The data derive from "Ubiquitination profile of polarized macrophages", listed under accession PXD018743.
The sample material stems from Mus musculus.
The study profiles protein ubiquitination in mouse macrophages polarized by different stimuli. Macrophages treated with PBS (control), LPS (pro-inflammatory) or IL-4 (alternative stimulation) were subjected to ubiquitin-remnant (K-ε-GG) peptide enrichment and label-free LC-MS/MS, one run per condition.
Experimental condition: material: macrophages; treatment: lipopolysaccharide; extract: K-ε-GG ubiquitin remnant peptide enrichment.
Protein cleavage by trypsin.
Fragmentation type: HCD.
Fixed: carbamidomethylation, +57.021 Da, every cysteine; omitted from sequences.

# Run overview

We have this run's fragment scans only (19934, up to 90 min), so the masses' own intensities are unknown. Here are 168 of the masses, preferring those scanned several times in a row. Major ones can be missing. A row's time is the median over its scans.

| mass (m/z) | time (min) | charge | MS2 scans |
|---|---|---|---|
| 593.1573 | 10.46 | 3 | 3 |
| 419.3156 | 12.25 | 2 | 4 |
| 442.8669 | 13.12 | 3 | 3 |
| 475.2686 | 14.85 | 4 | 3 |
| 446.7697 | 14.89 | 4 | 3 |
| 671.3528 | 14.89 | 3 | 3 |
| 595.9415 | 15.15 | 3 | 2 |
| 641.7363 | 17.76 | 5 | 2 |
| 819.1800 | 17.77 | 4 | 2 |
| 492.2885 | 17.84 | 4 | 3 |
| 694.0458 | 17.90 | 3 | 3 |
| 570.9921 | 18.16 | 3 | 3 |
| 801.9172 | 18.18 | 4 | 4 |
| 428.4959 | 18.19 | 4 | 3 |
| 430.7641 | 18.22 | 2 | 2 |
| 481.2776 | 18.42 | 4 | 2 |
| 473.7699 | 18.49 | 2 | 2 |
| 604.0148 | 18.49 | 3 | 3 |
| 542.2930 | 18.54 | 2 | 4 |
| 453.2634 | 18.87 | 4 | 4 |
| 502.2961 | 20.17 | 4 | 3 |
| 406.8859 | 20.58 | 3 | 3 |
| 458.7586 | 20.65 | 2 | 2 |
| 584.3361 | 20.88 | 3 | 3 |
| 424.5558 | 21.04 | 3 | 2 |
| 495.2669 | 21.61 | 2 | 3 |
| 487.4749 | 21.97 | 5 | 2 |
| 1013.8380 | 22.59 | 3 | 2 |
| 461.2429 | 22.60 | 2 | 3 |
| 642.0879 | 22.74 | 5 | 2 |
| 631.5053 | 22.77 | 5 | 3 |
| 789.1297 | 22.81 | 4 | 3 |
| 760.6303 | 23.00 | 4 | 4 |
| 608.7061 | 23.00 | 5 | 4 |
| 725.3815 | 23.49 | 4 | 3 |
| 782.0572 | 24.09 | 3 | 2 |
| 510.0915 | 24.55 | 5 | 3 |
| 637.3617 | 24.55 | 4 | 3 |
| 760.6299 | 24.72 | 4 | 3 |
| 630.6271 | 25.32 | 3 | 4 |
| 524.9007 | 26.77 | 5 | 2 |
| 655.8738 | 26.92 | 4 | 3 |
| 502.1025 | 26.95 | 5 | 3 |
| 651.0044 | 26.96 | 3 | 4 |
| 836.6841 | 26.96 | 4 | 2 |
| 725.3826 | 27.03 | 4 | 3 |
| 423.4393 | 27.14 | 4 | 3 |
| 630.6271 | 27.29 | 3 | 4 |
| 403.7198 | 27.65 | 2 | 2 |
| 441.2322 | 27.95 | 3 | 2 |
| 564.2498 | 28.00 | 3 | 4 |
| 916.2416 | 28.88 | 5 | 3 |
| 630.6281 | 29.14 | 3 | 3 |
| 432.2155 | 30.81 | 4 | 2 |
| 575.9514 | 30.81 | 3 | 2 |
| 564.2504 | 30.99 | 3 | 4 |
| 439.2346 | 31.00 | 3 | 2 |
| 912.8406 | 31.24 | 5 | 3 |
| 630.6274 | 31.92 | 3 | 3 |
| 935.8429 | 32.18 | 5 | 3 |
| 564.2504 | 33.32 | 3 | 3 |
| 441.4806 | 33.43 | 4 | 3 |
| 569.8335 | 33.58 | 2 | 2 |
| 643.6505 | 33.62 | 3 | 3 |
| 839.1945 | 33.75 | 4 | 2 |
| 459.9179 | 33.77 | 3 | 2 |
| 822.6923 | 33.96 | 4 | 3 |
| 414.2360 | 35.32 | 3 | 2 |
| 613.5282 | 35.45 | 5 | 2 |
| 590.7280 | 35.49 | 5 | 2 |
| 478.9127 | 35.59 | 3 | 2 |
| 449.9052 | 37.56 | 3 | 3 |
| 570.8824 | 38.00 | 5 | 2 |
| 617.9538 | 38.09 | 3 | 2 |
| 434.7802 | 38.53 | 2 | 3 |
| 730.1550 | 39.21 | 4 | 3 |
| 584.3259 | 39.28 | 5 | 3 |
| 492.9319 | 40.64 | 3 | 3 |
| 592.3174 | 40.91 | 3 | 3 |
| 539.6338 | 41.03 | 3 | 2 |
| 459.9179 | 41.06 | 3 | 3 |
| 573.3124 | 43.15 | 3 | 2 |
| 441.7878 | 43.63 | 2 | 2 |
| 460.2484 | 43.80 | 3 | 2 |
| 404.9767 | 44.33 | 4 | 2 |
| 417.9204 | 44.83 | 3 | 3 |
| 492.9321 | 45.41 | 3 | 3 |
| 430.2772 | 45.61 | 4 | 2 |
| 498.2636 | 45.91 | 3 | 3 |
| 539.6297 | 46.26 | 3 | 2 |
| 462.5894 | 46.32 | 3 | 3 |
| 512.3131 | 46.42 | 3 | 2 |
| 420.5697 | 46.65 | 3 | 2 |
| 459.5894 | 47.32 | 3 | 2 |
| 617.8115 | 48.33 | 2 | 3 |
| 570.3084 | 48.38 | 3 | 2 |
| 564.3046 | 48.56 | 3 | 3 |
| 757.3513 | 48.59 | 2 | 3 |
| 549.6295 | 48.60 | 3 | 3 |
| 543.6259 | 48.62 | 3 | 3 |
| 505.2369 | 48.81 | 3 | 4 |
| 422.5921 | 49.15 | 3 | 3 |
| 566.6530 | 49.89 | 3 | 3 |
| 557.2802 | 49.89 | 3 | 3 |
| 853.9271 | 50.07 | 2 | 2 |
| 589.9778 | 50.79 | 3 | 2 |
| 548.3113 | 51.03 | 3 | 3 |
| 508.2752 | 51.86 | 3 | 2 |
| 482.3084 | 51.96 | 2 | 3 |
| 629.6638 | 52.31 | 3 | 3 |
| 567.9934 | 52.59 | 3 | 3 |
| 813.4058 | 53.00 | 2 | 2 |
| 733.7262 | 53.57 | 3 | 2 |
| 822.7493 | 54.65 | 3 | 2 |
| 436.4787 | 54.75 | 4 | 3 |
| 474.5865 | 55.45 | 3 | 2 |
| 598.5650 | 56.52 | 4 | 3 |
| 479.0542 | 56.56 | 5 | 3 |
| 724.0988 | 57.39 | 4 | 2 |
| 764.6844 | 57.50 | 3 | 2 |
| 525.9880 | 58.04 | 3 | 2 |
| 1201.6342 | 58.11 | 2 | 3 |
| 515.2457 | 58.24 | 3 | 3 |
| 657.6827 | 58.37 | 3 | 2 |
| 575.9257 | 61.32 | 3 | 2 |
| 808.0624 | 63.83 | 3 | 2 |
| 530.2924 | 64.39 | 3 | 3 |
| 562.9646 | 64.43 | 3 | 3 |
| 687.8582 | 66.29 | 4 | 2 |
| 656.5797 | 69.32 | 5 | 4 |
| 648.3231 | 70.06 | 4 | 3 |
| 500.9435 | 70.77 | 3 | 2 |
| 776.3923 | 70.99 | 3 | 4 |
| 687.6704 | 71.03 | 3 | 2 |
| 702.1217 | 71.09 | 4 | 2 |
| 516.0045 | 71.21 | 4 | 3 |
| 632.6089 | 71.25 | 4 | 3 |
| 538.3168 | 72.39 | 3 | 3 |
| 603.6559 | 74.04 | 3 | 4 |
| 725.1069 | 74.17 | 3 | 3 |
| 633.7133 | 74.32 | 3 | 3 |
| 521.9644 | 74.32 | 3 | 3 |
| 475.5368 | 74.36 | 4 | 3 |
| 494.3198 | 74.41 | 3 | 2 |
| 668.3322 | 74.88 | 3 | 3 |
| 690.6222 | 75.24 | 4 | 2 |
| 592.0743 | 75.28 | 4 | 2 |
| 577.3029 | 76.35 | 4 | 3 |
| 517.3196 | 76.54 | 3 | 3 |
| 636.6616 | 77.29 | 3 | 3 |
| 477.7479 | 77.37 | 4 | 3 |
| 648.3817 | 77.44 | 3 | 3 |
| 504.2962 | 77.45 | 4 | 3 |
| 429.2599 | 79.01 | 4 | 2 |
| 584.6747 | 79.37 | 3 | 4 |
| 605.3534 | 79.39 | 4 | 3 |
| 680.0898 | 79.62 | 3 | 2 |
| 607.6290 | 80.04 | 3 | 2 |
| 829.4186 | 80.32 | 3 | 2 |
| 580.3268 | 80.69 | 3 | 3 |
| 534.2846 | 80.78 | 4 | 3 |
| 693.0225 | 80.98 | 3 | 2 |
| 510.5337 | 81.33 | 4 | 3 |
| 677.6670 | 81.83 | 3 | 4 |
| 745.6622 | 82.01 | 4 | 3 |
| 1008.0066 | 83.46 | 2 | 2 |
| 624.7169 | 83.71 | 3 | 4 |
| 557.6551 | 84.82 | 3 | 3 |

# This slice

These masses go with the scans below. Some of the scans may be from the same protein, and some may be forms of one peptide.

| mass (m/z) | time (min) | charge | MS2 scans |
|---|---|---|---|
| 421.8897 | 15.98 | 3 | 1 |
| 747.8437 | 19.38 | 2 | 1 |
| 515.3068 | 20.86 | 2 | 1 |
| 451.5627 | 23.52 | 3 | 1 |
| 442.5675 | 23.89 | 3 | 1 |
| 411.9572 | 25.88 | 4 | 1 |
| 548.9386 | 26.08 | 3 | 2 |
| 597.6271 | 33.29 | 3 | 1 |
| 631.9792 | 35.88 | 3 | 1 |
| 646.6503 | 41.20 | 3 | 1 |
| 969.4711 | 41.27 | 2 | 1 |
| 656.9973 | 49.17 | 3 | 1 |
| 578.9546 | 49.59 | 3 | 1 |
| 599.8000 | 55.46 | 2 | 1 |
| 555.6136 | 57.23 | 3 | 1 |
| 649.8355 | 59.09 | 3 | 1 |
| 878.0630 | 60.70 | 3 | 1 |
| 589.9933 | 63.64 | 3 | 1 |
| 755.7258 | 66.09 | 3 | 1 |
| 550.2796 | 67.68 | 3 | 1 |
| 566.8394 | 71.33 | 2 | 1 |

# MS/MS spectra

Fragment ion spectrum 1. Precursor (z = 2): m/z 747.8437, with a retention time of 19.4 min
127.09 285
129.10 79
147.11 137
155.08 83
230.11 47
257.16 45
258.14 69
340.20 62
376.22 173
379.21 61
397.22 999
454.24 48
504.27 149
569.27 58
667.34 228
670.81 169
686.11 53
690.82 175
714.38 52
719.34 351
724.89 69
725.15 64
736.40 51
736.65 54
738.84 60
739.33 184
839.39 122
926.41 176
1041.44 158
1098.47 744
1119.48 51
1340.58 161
Leading candidate: GPK[GG]GDSGDYGATQK (prob. 99%)
From: Complement C1q subcomponent subunit B (C1qb, P14106)
Peaks accounted for: [(127.09, "a2+"), (129.10, "y1-H2O+"), (147.11, "y1+"), (155.08, "b2+"), (230.11, "int TQ"), (257.16, "y2-H2O+"), (258.14, "y2-NH3+"), (340.20, "int PK[GG]"), (376.22, "y3+"), (379.21, "b3-H2O+"), (397.22, "b3+"), (454.24, "b4+"), (504.27, "y5+"), (569.27, "b5+"), (667.34, "y6+"), (670.81, "y12++"), (719.34, "y13++"), (738.84, "precursor-H2O++"), (739.33, "precursor-NH3++"), (839.39, "y8+"), (926.41, "y9+"), (1041.44, "y10+"), (1098.47, "y11+"), (1119.48, "b11+"), (1340.58, "y12+")]

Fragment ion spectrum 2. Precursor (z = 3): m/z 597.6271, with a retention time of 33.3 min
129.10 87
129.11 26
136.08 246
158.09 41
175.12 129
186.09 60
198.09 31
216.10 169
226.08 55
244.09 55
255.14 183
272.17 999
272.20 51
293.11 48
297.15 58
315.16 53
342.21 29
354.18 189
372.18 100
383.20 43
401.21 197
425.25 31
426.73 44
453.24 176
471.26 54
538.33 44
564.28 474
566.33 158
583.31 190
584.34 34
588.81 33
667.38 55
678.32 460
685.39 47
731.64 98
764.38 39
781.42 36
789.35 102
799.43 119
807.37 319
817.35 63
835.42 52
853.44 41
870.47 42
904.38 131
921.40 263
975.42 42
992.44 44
Leading candidate: EK[GG]VITNANENYEPR (prob. 99%)
From: Complement C1q subcomponent subunit B (C1qb, P14106)
Peaks accounted for: [(136.08, "imm. Y"), (158.09, "y1-NH3+"), (175.12, "y1+"), (186.09, "int NA"), (198.09, "int TN-H2O"), (216.10, "int TN"), (226.08, "int NE-H2O"), (244.09, "int NE"), (255.14, "y2-NH3+"), (272.17, "y2+"), (293.11, "int YE"), (342.21, "int K[GG]V"), (354.18, "b2-H2O+"), (372.18, "b2+"), (383.20, "y3-H2O+"), (401.21, "y3+"), (426.73, "b7-H2O++"), (453.24, "b3-H2O+"), (471.26, "b3+"), (564.28, "y4+"), (566.33, "b4-H2O+"), (584.34, "b4+"), (667.38, "b5-H2O+"), (678.32, "y5+"), (685.39, "b5+"), (781.42, "b6-H2O+"), (789.35, "y6-H2O+"), (799.43, "b6+"), (807.37, "y6+"), (853.44, "b7-NH3+"), (870.47, "b7+"), (904.38, "y7-NH3+"), (921.40, "y7+"), (975.42, "y8-NH3+"), (992.44, "y8+")]

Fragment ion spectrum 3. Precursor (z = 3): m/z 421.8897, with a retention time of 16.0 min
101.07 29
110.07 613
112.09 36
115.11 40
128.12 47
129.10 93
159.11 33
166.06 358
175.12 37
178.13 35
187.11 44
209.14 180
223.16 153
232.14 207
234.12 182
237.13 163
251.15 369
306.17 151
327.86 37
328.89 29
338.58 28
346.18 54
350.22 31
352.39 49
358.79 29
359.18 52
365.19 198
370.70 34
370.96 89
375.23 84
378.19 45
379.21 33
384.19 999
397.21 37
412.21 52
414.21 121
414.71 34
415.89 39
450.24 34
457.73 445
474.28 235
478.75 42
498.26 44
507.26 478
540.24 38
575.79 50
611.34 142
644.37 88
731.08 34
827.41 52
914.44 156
Leading candidate: IHVSSEHK[GG]GR (prob. 99%)
From: BLOC-2 complex member HPS5 (Hps5, P59438)
Peaks accounted for: [(110.07, "imm. H"), (112.09, "imm. R-NH3"), (159.11, "int VS-CO"), (175.12, "y1+"), (187.11, "int VS"), (209.14, "int HV-CO"), (223.16, "a2+"), (232.14, "y2+"), (237.13, "int HV"), (251.15, "b2+"), (306.17, "y4++"), (350.22, "b3+"), (370.70, "y5++"), (384.19, "y9+++"), (414.21, "y6++"), (415.89, "precursor-H2O+++"), (457.73, "y7++"), (474.28, "y3+"), (498.26, "y8-H2O++"), (507.26, "y8++"), (575.79, "y9++"), (611.34, "y4+"), (827.41, "y6+"), (914.44, "y7+")]

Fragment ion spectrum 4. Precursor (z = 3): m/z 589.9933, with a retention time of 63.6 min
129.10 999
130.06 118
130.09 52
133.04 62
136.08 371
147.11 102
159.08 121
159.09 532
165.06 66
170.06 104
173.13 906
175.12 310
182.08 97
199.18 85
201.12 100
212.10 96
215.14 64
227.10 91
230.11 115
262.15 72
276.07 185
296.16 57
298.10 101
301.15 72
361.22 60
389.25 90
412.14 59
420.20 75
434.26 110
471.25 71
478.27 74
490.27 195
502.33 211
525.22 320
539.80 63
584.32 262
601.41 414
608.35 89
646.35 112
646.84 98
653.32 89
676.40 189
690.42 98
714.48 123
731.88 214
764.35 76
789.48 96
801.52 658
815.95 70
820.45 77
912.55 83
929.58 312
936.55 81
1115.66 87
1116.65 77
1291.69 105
Leading candidate: HCNLKWQSLVLTIR (prob. 99%)
From: CDK5 regulatory subunit-associated protein 3 (Cdk5rap3, Q99LM2)
Peaks accounted for: [(133.04, "imm. C(cam)"), (159.09, "imm. W"), (173.13, "int SL-CO"), (175.12, "y1+"), (201.12, "int SL"), (215.14, "int LT"), (298.10, "b2+"), (389.25, "y3+"), (412.14, "b3+"), (420.20, "b6++"), (502.33, "y4+"), (525.22, "b4+"), (584.32, "precursor-NH3+++"), (601.41, "y5+"), (653.32, "b5+"), (714.48, "y6+"), (731.88, "b12-H2O++"), (801.52, "y7+"), (815.95, "y13++"), (912.55, "y8-NH3+"), (929.58, "y8+"), (1115.66, "y9+")]

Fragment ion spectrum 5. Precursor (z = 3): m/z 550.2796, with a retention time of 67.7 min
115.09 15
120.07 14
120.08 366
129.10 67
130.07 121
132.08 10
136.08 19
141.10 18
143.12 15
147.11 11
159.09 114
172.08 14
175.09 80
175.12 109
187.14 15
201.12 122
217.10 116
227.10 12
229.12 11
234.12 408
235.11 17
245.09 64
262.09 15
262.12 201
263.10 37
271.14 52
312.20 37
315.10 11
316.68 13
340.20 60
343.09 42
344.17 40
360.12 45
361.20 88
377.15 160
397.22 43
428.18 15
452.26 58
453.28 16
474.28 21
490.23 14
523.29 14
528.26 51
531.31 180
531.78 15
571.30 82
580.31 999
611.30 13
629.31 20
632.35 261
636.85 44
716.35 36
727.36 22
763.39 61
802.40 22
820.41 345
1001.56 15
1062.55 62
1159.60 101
Leading candidate: NFDIPK[GG]GMTGIWR (prob. 99%)
From: Chloride intracellular channel protein 4 (Clic4, Q9QYB1)
Peaks accounted for: [(120.08, "imm. F"), (159.09, "imm. W"), (175.12, "y1+"), (201.12, "int DI-CO"), (229.12, "int DI"), (234.12, "a2+"), (235.11, "int FD-CO"), (245.09, "b2-NH3+"), (262.12, "b2+"), (263.10, "int FD"), (312.20, "int PK[GG]-CO"), (316.68, "y5++"), (340.20, "int PK[GG]"), (344.17, "y2-NH3+"), (360.12, "b3-NH3+"), (361.20, "y2+"), (377.15, "b3+"), (397.22, "int PK[GG]G"), (453.28, "int IPK[GG]"), (474.28, "y3+"), (490.23, "b4+"), (528.26, "int PK[GG]GM"), (531.31, "y4+"), (531.78, "y8++"), (571.30, "y9-H2O++"), (580.31, "y9++"), (629.31, "int PK[GG]GMT"), (632.35, "y5+"), (636.85, "y10++"), (763.39, "y6+"), (802.40, "y7-H2O+"), (820.41, "y7+"), (1062.55, "y8+"), (1159.60, "y9+")]

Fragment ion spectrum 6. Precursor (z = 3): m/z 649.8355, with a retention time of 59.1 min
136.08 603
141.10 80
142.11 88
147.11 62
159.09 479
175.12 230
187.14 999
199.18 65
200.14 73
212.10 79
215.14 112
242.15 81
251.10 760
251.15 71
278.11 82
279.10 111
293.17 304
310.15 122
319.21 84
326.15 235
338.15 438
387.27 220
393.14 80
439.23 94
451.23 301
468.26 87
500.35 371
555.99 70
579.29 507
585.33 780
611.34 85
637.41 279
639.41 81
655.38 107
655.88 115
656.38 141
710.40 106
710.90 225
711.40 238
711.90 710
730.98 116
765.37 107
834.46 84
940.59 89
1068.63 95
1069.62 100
Leading candidate: no peptide assigned

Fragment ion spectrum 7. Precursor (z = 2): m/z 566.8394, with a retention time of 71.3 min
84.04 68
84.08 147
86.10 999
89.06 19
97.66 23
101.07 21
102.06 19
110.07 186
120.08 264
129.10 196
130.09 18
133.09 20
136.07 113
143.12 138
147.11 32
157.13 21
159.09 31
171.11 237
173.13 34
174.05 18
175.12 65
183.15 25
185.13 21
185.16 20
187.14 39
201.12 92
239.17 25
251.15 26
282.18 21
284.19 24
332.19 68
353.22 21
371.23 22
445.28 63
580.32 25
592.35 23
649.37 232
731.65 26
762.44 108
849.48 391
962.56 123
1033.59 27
Leading candidate: VAISLGFLGGAK (prob. 99%)
From: Iron-sulfur clusters transporter ABCB7, mitochondrial (Abcb7, Q61102)
Peaks accounted for: [(84.08, "imm. K-NH3"), (86.10, "imm. L/I"), (120.08, "imm. F"), (129.10, "y1-H2O+"), (130.09, "y1-NH3+"), (143.12, "a2+"), (147.11, "y1+"), (157.13, "int AI-CO"), (171.11, "b2+"), (185.13, "int AI"), (201.12, "y2-NH3+"), (284.19, "b3+"), (332.19, "y4+"), (353.22, "b4-H2O+"), (371.23, "b4+"), (445.28, "y5+"), (592.35, "y6+"), (649.37, "y7+"), (762.44, "y8+"), (849.48, "y9+"), (962.56, "y10+"), (1033.59, "y11+")]

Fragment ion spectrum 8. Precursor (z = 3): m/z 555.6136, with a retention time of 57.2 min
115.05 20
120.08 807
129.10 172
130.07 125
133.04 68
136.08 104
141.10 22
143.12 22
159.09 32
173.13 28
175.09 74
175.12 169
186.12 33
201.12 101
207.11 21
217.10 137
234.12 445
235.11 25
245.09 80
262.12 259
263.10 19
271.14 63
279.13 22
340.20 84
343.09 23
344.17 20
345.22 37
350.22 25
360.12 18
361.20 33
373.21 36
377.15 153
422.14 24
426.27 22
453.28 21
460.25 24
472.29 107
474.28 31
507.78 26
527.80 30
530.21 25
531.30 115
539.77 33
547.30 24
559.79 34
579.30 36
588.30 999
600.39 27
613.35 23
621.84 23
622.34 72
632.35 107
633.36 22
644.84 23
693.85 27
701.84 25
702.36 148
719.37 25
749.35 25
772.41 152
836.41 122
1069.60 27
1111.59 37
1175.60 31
Relative to scan 5, this peptide measures about 16.00 Da heavier. The peaks in common include that scan's b2+, b3+, y1+, y2+, y3+, y4+ and y5+. Moved by the same mass, divided by the ion's charge: that scan's y7+ to 836.41, y8++ to 539.77, y9+ to 1175.60, y9++ to 588.30, y10++ to 644.84.
Leading candidate: NFDIPK[GG]GM[Oxidation]TGIWR (prob. 99%)
From: Chloride intracellular channel protein 4 (Clic4, Q9QYB1)
Peaks accounted for: [(120.08, "imm. F"), (159.09, "imm. W"), (175.12, "y1+"), (234.12, "a2+"), (235.11, "int FD-CO"), (245.09, "b2-NH3+"), (262.12, "b2+"), (263.10, "int FD"), (340.20, "int PK[GG]"), (344.17, "y2-NH3+"), (360.12, "b3-NH3+"), (361.20, "y2+"), (377.15, "b3+"), (453.28, "int IPK[GG]"), (474.28, "y3+"), (507.78, "y8-CH4SO++"), (531.30, "y4+"), (539.77, "y8++"), (579.30, "y9-H2O++"), (588.30, "y9++"), (632.35, "y5+"), (644.84, "y10++"), (693.85, "y11-NH3++"), (702.36, "y11++"), (772.41, "y7-CH4SO+"), (836.41, "y7+"), (1111.59, "y9-CH4SO+"), (1175.60, "y9+")]

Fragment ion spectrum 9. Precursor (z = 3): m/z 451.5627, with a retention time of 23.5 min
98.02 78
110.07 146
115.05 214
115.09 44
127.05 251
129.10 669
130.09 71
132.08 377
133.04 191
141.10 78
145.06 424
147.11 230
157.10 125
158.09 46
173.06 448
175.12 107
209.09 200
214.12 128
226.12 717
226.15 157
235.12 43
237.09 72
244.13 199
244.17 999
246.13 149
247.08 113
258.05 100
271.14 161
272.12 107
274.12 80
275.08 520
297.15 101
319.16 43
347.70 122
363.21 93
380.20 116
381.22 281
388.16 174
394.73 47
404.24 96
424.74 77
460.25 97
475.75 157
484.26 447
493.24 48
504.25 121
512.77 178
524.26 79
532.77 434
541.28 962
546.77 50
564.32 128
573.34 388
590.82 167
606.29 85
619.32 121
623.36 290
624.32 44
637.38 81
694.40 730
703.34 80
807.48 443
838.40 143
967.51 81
Leading candidate: DGVNCLAK[GG]HPK (prob. 99%)
From: DDB1- and CUL4-associated factor 13 (Dcaf13, Q6PAC3)
Peaks accounted for: [(110.07, "imm. H"), (129.10, "y1-H2O+"), (130.09, "y1-NH3+"), (133.04, "imm. C(cam)"), (145.06, "a2+"), (147.11, "y1+"), (157.10, "int GV"), (173.06, "b2+"), (214.12, "int VN"), (226.15, "y2-H2O+"), (235.12, "int HP"), (244.13, "a3+"), (244.17, "y2+"), (246.13, "int CL-CO"), (247.08, "int NC-CO"), (271.14, "int GVN"), (272.12, "b3+"), (274.12, "int CL"), (275.08, "int NC"), (347.70, "y5++"), (363.21, "y3-H2O+"), (380.20, "int K[GG]H"), (381.22, "y3+"), (388.16, "int NCL"), (404.24, "y6++"), (475.75, "y7-NH3++"), (484.26, "y7++"), (532.77, "y8-NH3++"), (541.28, "y8++"), (564.32, "int LAK[GG]H"), (590.82, "y9++"), (619.32, "y10++"), (623.36, "y4+"), (694.40, "y5+"), (807.48, "y6+"), (967.51, "y7+")]

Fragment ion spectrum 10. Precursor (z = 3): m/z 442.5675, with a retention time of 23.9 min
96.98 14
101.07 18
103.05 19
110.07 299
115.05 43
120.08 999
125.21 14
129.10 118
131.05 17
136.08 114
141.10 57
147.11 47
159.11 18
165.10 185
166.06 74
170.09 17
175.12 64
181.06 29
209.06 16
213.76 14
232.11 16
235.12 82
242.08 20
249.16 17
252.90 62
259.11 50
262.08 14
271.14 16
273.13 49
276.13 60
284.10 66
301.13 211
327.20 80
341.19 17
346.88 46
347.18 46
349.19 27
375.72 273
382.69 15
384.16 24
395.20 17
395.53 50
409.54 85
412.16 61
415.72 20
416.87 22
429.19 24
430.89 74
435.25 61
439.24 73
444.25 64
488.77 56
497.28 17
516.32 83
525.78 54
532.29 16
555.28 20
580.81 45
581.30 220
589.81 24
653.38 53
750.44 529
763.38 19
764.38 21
Leading candidate: FQYHPHVK[GG]R (prob. 99%)
From: DDB1- and CUL4-associated factor 13 (Dcaf13, Q6PAC3)
Peaks accounted for: [(101.07, "imm. Q"), (110.07, "imm. H"), (120.08, "imm. F"), (136.08, "imm. Y"), (175.12, "y1+"), (235.12, "int HP"), (259.11, "b2-NH3+"), (273.13, "int YH-CO"), (276.13, "b2+"), (301.13, "int YH"), (327.20, "y4++"), (375.72, "y5++"), (429.19, "int QYH"), (444.25, "y6++"), (516.32, "y3+"), (525.78, "y7++"), (581.30, "y8-NH3++"), (589.81, "y8++"), (653.38, "y4+"), (750.44, "y5+")]

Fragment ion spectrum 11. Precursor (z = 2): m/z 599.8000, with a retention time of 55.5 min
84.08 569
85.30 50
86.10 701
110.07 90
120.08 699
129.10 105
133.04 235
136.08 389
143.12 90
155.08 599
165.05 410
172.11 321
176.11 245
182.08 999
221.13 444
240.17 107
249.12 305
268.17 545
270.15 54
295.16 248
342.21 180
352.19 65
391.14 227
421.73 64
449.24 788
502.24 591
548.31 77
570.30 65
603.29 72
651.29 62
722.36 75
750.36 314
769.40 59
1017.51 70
Leading candidate: FTCK[GG]VPGLY (prob. 99%)
From: Complement C1q subcomponent subunit B (C1qb, P14106)
Peaks accounted for: [(86.10, "imm. L/I"), (120.08, "imm. F"), (133.04, "imm. C(cam)"), (136.08, "imm. Y"), (155.08, "int PG"), (182.08, "y1+"), (221.13, "a2+"), (249.12, "b2+"), (268.17, "int PGL"), (295.16, "y2+"), (342.21, "int K[GG]V"), (391.14, "b3-H2O+"), (449.24, "y4+"), (502.24, "int CK[GG]V"), (548.31, "y5+"), (603.29, "int TCK[GG]V"), (651.29, "b4+"), (722.36, "a5+"), (750.36, "b5+"), (1017.51, "b8+")]

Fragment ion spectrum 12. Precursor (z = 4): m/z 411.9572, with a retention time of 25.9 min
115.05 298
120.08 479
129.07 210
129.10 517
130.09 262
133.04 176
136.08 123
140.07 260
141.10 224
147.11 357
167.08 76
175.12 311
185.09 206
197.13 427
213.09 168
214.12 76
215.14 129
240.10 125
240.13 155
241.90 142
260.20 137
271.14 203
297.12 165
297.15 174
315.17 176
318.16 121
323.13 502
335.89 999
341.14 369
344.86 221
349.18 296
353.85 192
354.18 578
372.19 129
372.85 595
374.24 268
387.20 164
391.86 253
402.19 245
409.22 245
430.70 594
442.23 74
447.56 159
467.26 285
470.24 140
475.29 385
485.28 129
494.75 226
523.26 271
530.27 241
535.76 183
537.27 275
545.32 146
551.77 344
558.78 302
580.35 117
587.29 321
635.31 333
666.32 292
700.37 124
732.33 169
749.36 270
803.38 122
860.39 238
Leading candidate: ETQIAK[GG]GHEQSFR (prob. 99%)
From: H-2 class I histocompatibility antigen, Q7 alpha chain (H2-Q7, P14429) (or a close relative)
Peaks accounted for: [(120.08, "imm. F"), (175.12, "y1+"), (213.09, "b2-H2O+"), (341.14, "b3-H2O+"), (391.86, "y9+++"), (402.19, "y6++"), (409.22, "y3+"), (430.70, "y7++"), (537.27, "y4+"), (551.77, "y8++"), (587.29, "y9++"), (635.31, "y10-NH3++"), (666.32, "y5+"), (803.38, "y6+"), (860.39, "y7+")]

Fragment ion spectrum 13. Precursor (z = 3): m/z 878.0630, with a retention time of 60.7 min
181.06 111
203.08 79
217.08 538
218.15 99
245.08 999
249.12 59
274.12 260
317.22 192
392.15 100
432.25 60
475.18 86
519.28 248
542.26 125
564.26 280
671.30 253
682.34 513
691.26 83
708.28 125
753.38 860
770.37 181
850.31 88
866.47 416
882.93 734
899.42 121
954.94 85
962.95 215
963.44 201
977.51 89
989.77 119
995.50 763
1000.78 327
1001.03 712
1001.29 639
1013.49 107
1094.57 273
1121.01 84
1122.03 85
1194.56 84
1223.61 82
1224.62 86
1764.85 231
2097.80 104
Leading candidate: DEFTNTCPSDK[GG]EVEIAYSDVAK (prob. 99%)
From: Chloride intracellular channel protein 4 (Clic4, Q9QYB1)
Peaks accounted for: [(217.08, "a2+"), (218.15, "y2+"), (245.08, "b2+"), (249.12, "int FT"), (317.22, "y3+"), (392.15, "b3+"), (432.25, "y4+"), (475.18, "b4-H2O+"), (519.28, "y5+"), (542.26, "int PSDK[GG]"), (671.30, "int PSDK[GG]E"), (682.34, "y6+"), (691.26, "b6-NH3+"), (708.28, "b6+"), (753.38, "y7+"), (770.37, "int PSDK[GG]EV"), (850.31, "b7-H2O+"), (866.47, "y8+"), (882.93, "y15++"), (962.95, "y16++"), (977.51, "y9-H2O+"), (995.50, "y9+"), (1013.49, "y17++"), (1094.57, "y10+"), (1121.01, "y19++"), (1194.56, "y20++"), (1223.61, "y11+"), (1224.62, "y11+ 13C"), (1764.85, "y15+")]

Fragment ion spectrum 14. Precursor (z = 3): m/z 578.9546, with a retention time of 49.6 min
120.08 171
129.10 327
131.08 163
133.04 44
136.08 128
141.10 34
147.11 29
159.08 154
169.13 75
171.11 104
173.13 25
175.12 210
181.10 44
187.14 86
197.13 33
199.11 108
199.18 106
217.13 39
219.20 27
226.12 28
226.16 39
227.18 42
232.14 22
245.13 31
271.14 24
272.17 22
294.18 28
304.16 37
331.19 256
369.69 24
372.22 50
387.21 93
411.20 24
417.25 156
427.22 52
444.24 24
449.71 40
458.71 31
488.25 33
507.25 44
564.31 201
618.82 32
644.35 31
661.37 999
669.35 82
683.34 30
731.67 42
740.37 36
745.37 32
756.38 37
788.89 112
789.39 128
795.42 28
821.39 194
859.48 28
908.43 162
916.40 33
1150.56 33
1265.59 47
Leading candidate: ASPTLDK[GG]SCPFLER (prob. 99%)
From: Guanine nucleotide exchange factor for Rab-3A (Rab3il1, Q8VDV3)
Peaks accounted for: [(120.08, "imm. F"), (131.08, "a2+"), (133.04, "imm. C(cam)"), (159.08, "b2+"), (171.11, "int PT-CO"), (175.12, "y1+"), (181.10, "int PT-H2O"), (199.11, "int PT"), (217.13, "int PF-CO"), (245.13, "int PF"), (304.16, "y2+"), (331.19, "y5++"), (411.20, "y6++"), (417.25, "y3+"), (427.22, "int PTLD"), (564.31, "y4+"), (661.37, "y5+"), (669.35, "int PTLDK[GG]"), (740.37, "y11++"), (788.89, "y12++"), (789.39, "y12++ 13C"), (821.39, "y6+"), (908.43, "y7+"), (1150.56, "y8+"), (1265.59, "y9+")]

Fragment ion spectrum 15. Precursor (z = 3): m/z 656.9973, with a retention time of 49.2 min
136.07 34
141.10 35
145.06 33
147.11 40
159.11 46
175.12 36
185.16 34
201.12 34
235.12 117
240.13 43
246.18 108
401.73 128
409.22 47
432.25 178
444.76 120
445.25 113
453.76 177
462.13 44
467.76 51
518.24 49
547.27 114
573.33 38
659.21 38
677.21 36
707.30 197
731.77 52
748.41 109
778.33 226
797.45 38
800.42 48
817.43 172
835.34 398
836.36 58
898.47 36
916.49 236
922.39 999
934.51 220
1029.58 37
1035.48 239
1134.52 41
Leading candidate: HPK[GG]SLASVLSGACDGEVK (prob. 99%)
From: DDB1- and CUL4-associated factor 13 (Dcaf13, Q6PAC3)
Peaks accounted for: [(145.06, "int SG"), (147.11, "y1+"), (201.12, "int SL"), (235.12, "b2+"), (246.18, "y2+"), (409.22, "b7-H2O++"), (432.25, "y4+"), (462.13, "int CDGE"), (467.76, "b8++"), (518.24, "y10++"), (547.27, "y5+"), (707.30, "y6+"), (748.41, "b6+"), (778.33, "y7+"), (817.43, "b7-H2O+"), (916.49, "b8-H2O+"), (922.39, "y9+"), (934.51, "b8+"), (1029.58, "b9-H2O+"), (1035.48, "y10+")]

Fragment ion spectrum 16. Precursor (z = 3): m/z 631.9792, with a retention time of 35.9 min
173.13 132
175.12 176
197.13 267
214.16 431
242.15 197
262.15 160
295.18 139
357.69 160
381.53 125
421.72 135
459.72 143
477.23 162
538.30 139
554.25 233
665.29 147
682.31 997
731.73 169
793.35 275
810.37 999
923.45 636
Leading candidate: QIAK[GG]CQQLQQEYSR (prob. 99%)
From: CDK5 regulatory subunit-associated protein 3 (Cdk5rap3, Q99LM2)
Peaks accounted for: [(175.12, "y1+"), (214.16, "a2+"), (242.15, "b2+"), (262.15, "y2+"), (477.23, "b7-H2O++"), (538.30, "b4-NH3+"), (554.25, "y4+"), (665.29, "y5-NH3+"), (682.31, "y5+"), (793.35, "y6-NH3+"), (810.37, "y6+"), (923.45, "y7+")]

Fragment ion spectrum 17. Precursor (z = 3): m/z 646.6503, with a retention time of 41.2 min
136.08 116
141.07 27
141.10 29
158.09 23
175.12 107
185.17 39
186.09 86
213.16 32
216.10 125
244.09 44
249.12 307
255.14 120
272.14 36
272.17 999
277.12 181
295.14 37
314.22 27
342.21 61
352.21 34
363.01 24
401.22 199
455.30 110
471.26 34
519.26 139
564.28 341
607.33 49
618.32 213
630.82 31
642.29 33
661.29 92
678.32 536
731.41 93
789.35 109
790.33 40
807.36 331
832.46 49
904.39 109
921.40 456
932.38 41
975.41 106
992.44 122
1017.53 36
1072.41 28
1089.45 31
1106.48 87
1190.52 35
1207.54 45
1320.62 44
Relative to scan 2, this peptide measures about 147.07 Da heavier. Recurring here: scan 2's y1+, y2+, y3+, y4+, y5+, y6+, y7+ and y8+. Shifted by that mass: that scan's b2+ to 519.26 (b3+ here), b3+ to 618.32 (b4+ here), b4+ to 731.41 (b5+ here), b5+ to 832.46 (b6+ here), b7+ to 1017.53 (b8+ here).
Leading candidate: FEK[GG]VITNANENYEPR (prob. 99%)
From: Complement C1q subcomponent subunit B (C1qb, P14106)
Peaks accounted for: [(136.08, "imm. Y"), (158.09, "y1-NH3+"), (175.12, "y1+"), (185.17, "int VI-CO"), (186.09, "int NA"), (213.16, "int VI"), (216.10, "int TN"), (244.09, "int NE"), (249.12, "a2+"), (255.14, "y2-NH3+"), (272.17, "y2+"), (277.12, "b2+"), (314.22, "int K[GG]V-CO"), (342.21, "int K[GG]V"), (401.22, "y3+"), (455.30, "int K[GG]VI"), (471.26, "int EK[GG]V"), (519.26, "b3+"), (564.28, "y4+"), (618.32, "b4+"), (661.29, "y5-NH3+"), (678.32, "y5+"), (731.41, "b5+"), (789.35, "y6-H2O+"), (790.33, "y6-NH3+"), (807.36, "y6+"), (832.46, "b6+"), (904.39, "y7-NH3+"), (921.40, "y7+"), (975.41, "y8-NH3+"), (992.44, "y8+"), (1017.53, "b8+"), (1089.45, "y9-NH3+"), (1106.48, "y9+"), (1207.54, "y10+"), (1320.62, "y11+")]

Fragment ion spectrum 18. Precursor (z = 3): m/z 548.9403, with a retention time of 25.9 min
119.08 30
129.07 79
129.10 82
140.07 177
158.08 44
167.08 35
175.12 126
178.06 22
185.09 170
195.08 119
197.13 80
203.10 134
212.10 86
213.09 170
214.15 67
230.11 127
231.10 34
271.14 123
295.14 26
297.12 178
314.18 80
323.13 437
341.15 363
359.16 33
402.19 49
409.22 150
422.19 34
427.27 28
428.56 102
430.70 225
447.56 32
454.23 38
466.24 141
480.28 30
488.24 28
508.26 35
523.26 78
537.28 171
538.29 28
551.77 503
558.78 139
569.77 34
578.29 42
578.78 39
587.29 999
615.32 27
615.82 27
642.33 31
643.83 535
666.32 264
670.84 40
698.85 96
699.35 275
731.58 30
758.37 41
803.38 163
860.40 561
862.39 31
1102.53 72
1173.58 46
The same neutral mass as scan 12, in a different charge state and at about the same time. Shared peaks include that scan's y4+, y5+, y6+, y6++, y7+, y7++, y8++ and y9++.
Leading candidate: ETQIAK[GG]GHEQSFR (prob. 99%)
From: H-2 class I histocompatibility antigen, Q7 alpha chain (H2-Q7, P14429) (or a close relative)
Peaks accounted for: [(175.12, "y1+"), (203.10, "a2+"), (212.10, "int TQ-H2O"), (213.09, "b2-H2O+"), (230.11, "int TQ"), (231.10, "b2+"), (314.18, "int AK[GG]"), (341.15, "b3-H2O+"), (359.16, "b3+"), (402.19, "y6++"), (409.22, "y3+"), (422.19, "y7-NH3++"), (427.27, "int IAK[GG]"), (430.70, "y7++"), (454.23, "b4-H2O+"), (508.26, "int AK[GG]GH"), (537.28, "y4+"), (551.77, "y8++"), (578.29, "y9-H2O++"), (578.78, "y9-NH3++"), (587.29, "y9++"), (643.83, "y10++"), (666.32, "y5+"), (698.85, "y11-H2O++"), (699.35, "y11-NH3++"), (803.38, "y6+"), (860.40, "y7+"), (1102.53, "y8+"), (1173.58, "y9+")]

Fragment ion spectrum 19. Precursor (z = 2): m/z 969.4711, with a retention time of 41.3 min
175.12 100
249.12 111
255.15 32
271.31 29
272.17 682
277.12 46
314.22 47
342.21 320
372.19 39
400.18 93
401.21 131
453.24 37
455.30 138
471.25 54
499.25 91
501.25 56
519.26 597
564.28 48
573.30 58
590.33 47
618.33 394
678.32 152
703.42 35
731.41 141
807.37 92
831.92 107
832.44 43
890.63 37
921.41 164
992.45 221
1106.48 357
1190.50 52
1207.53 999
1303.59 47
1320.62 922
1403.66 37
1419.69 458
The same neutral mass as scan 17, in a different charge state and at about the same time. Recurring here: that scan's y4+, y5+, y6+, y7+, y8+, y9+, y10+ and y11+.
Leading candidate: FEK[GG]VITNANENYEPR (prob. 99%)
From: Complement C1q subcomponent subunit B (C1qb, P14106)
Peaks accounted for: [(175.12, "y1+"), (249.12, "a2+"), (255.15, "y2-NH3+"), (272.17, "y2+"), (277.12, "b2+"), (314.22, "int K[GG]V-CO"), (342.21, "int K[GG]V"), (372.19, "int EK[GG]"), (401.21, "y3+"), (453.24, "int EK[GG]V-H2O"), (455.30, "int K[GG]VI"), (471.25, "int EK[GG]V"), (501.25, "b3-H2O+"), (519.26, "b3+"), (564.28, "y4+"), (590.33, "a4+"), (618.33, "b4+"), (678.32, "y5+"), (703.42, "a5+"), (731.41, "b5+"), (807.37, "y6+"), (921.41, "y7+"), (992.45, "y8+"), (1106.48, "y9+"), (1190.50, "y10-NH3+"), (1207.53, "y10+"), (1303.59, "y11-NH3+"), (1320.62, "y11+"), (1419.69, "y12+")]

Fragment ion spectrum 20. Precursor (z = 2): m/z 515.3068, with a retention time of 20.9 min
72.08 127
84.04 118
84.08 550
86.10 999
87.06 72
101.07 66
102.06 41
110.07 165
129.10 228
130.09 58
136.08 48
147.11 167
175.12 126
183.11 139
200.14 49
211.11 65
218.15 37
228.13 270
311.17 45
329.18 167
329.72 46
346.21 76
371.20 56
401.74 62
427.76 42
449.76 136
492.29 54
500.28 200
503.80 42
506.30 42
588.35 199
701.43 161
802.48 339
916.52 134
Leading candidate: LNTLK[GG]QAK (prob. 99%)
From: BLOC-2 complex member HPS5 (Hps5, P59438)
Peaks accounted for: [(84.04, "imm. Q-NH3"), (84.08, "imm. K-NH3"), (86.10, "imm. L/I"), (87.06, "imm. N"), (101.07, "imm. Q"), (129.10, "y1-H2O+"), (130.09, "y1-NH3+"), (147.11, "y1+"), (200.14, "a2+"), (211.11, "b2-NH3+"), (218.15, "y2+"), (228.13, "b2+"), (311.17, "b3-H2O+"), (329.18, "b3+"), (346.21, "y3+"), (371.20, "int K[GG]Q"), (401.74, "y6++"), (449.76, "y7-H2O++"), (506.30, "precursor-H2O++"), (588.35, "y4+"), (701.43, "y5+"), (802.48, "y6+"), (916.52, "y7+")]

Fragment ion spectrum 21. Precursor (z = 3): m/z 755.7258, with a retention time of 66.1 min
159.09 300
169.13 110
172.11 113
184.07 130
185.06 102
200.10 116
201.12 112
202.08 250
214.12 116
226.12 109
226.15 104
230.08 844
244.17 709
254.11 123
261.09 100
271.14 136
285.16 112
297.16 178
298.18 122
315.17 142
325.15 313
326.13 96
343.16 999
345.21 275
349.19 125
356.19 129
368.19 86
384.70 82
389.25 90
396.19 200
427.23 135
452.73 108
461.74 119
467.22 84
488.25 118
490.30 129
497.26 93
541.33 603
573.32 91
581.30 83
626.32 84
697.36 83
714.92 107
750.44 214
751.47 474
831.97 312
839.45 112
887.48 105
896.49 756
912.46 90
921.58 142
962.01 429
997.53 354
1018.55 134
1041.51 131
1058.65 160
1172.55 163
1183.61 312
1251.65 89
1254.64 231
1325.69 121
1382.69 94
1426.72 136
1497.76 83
Leading candidate: QAAAAAAAAAATAAWTGTTFTK[GG]K (prob. 90%); QAAAAAAAAAATAAWTGTTFTKK[GG] (prob. 5%)
From: Zinc finger RNA-binding protein (Zfr, O88532)
Fragments explained for the first candidate: [(159.09, "imm. W"), (172.11, "a2+"), (200.10, "b2+"), (214.12, "int AAA"), (254.11, "b3-NH3+"), (271.14, "b3+"), (285.16, "int AAAA"), (315.17, "int AAAT"), (325.15, "b4-NH3+"), (389.25, "y2+"), (396.19, "b5-NH3+"), (467.22, "b6-NH3+"), (490.30, "y3+"), (626.32, "b8+"), (697.36, "b9+"), (839.45, "y6+"), (896.49, "y7+"), (997.53, "y8+"), (1183.61, "y9+"), (1254.64, "y10+"), (1325.69, "y11+"), (1426.72, "b17+"), (1497.76, "y13+")]

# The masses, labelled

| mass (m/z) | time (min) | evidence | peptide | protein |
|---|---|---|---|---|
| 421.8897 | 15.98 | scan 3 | IHVSSEHK[GG]GR | Hps5 |
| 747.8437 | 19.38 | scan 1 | GPK[GG]GDSGDYGATQK | C1qb |
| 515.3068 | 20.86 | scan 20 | LNTLK[GG]QAK | Hps5 |
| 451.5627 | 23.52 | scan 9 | DGVNCLAK[GG]HPK | Dcaf13 |
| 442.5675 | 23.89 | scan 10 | FQYHPHVK[GG]R | Dcaf13 |
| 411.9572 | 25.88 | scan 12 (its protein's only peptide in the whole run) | ETQIAK[GG]GHEQSFR | H2-Q7 (or a close relative) (rests on one peptide) |
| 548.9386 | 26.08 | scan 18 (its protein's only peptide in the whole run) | ETQIAK[GG]GHEQSFR | H2-Q7 (or a close relative) (rests on one peptide) |
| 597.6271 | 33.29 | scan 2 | EK[GG]VITNANENYEPR | C1qb |
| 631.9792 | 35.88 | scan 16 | QIAK[GG]CQQLQQEYSR | Cdk5rap3 |
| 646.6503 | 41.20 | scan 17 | FEK[GG]VITNANENYEPR | C1qb |
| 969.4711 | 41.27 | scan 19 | FEK[GG]VITNANENYEPR | C1qb |
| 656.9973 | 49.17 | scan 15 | HPK[GG]SLASVLSGACDGEVK | Dcaf13 |
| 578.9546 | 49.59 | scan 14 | ASPTLDK[GG]SCPFLER | Rab3il1 |
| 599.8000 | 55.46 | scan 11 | FTCK[GG]VPGLY | C1qb |
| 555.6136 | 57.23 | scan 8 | NFDIPK[GG]GM[Oxidation]TGIWR | Clic4 |
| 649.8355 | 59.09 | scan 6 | not assigned | - |
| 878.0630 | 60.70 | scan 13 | DEFTNTCPSDK[GG]EVEIAYSDVAK | Clic4 |
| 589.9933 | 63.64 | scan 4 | HCNLKWQSLVLTIR | Cdk5rap3 |
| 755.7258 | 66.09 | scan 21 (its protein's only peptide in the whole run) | QAAAAAAAAAATAAWTGTTFTK[GG]K (site uncertain) | Zfr (rests on one peptide) |
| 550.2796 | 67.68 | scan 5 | NFDIPK[GG]GMTGIWR | Clic4 |
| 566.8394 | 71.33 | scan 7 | VAISLGFLGGAK | Abcb7 |

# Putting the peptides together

- Scans 1, 2, 11, 17 and 19: 4 peptides of Complement C1q subcomponent subunit B (C1qb, P14106). These scans cover residues 106-119, 140-154 and 158-166 of its 253 residues.
- Scans 3 and 20: 2 peptides of BLOC-2 complex member HPS5 (Hps5, P59438). These scans cover residues 115-124 and 152-159 of its 1126 residues.
- Scans 4 and 16: 2 peptides of CDK5 regulatory subunit-associated protein 3 (Cdk5rap3, Q99LM2). These scans cover residues 25-38 and 132-145 of its 503 residues.
- Scans 5, 8 and 13: 2 peptides of Chloride intracellular channel protein 4 (Clic4, Q9QYB1). These scans cover residues 207-219 and 228-249 of its 253 residues.
- Scans 9, 10 and 15: 3 peptides of DDB1- and CUL4-associated factor 13 (Dcaf13, Q6PAC3). These scans cover residues 67-92 and 381-389 of its 445 residues.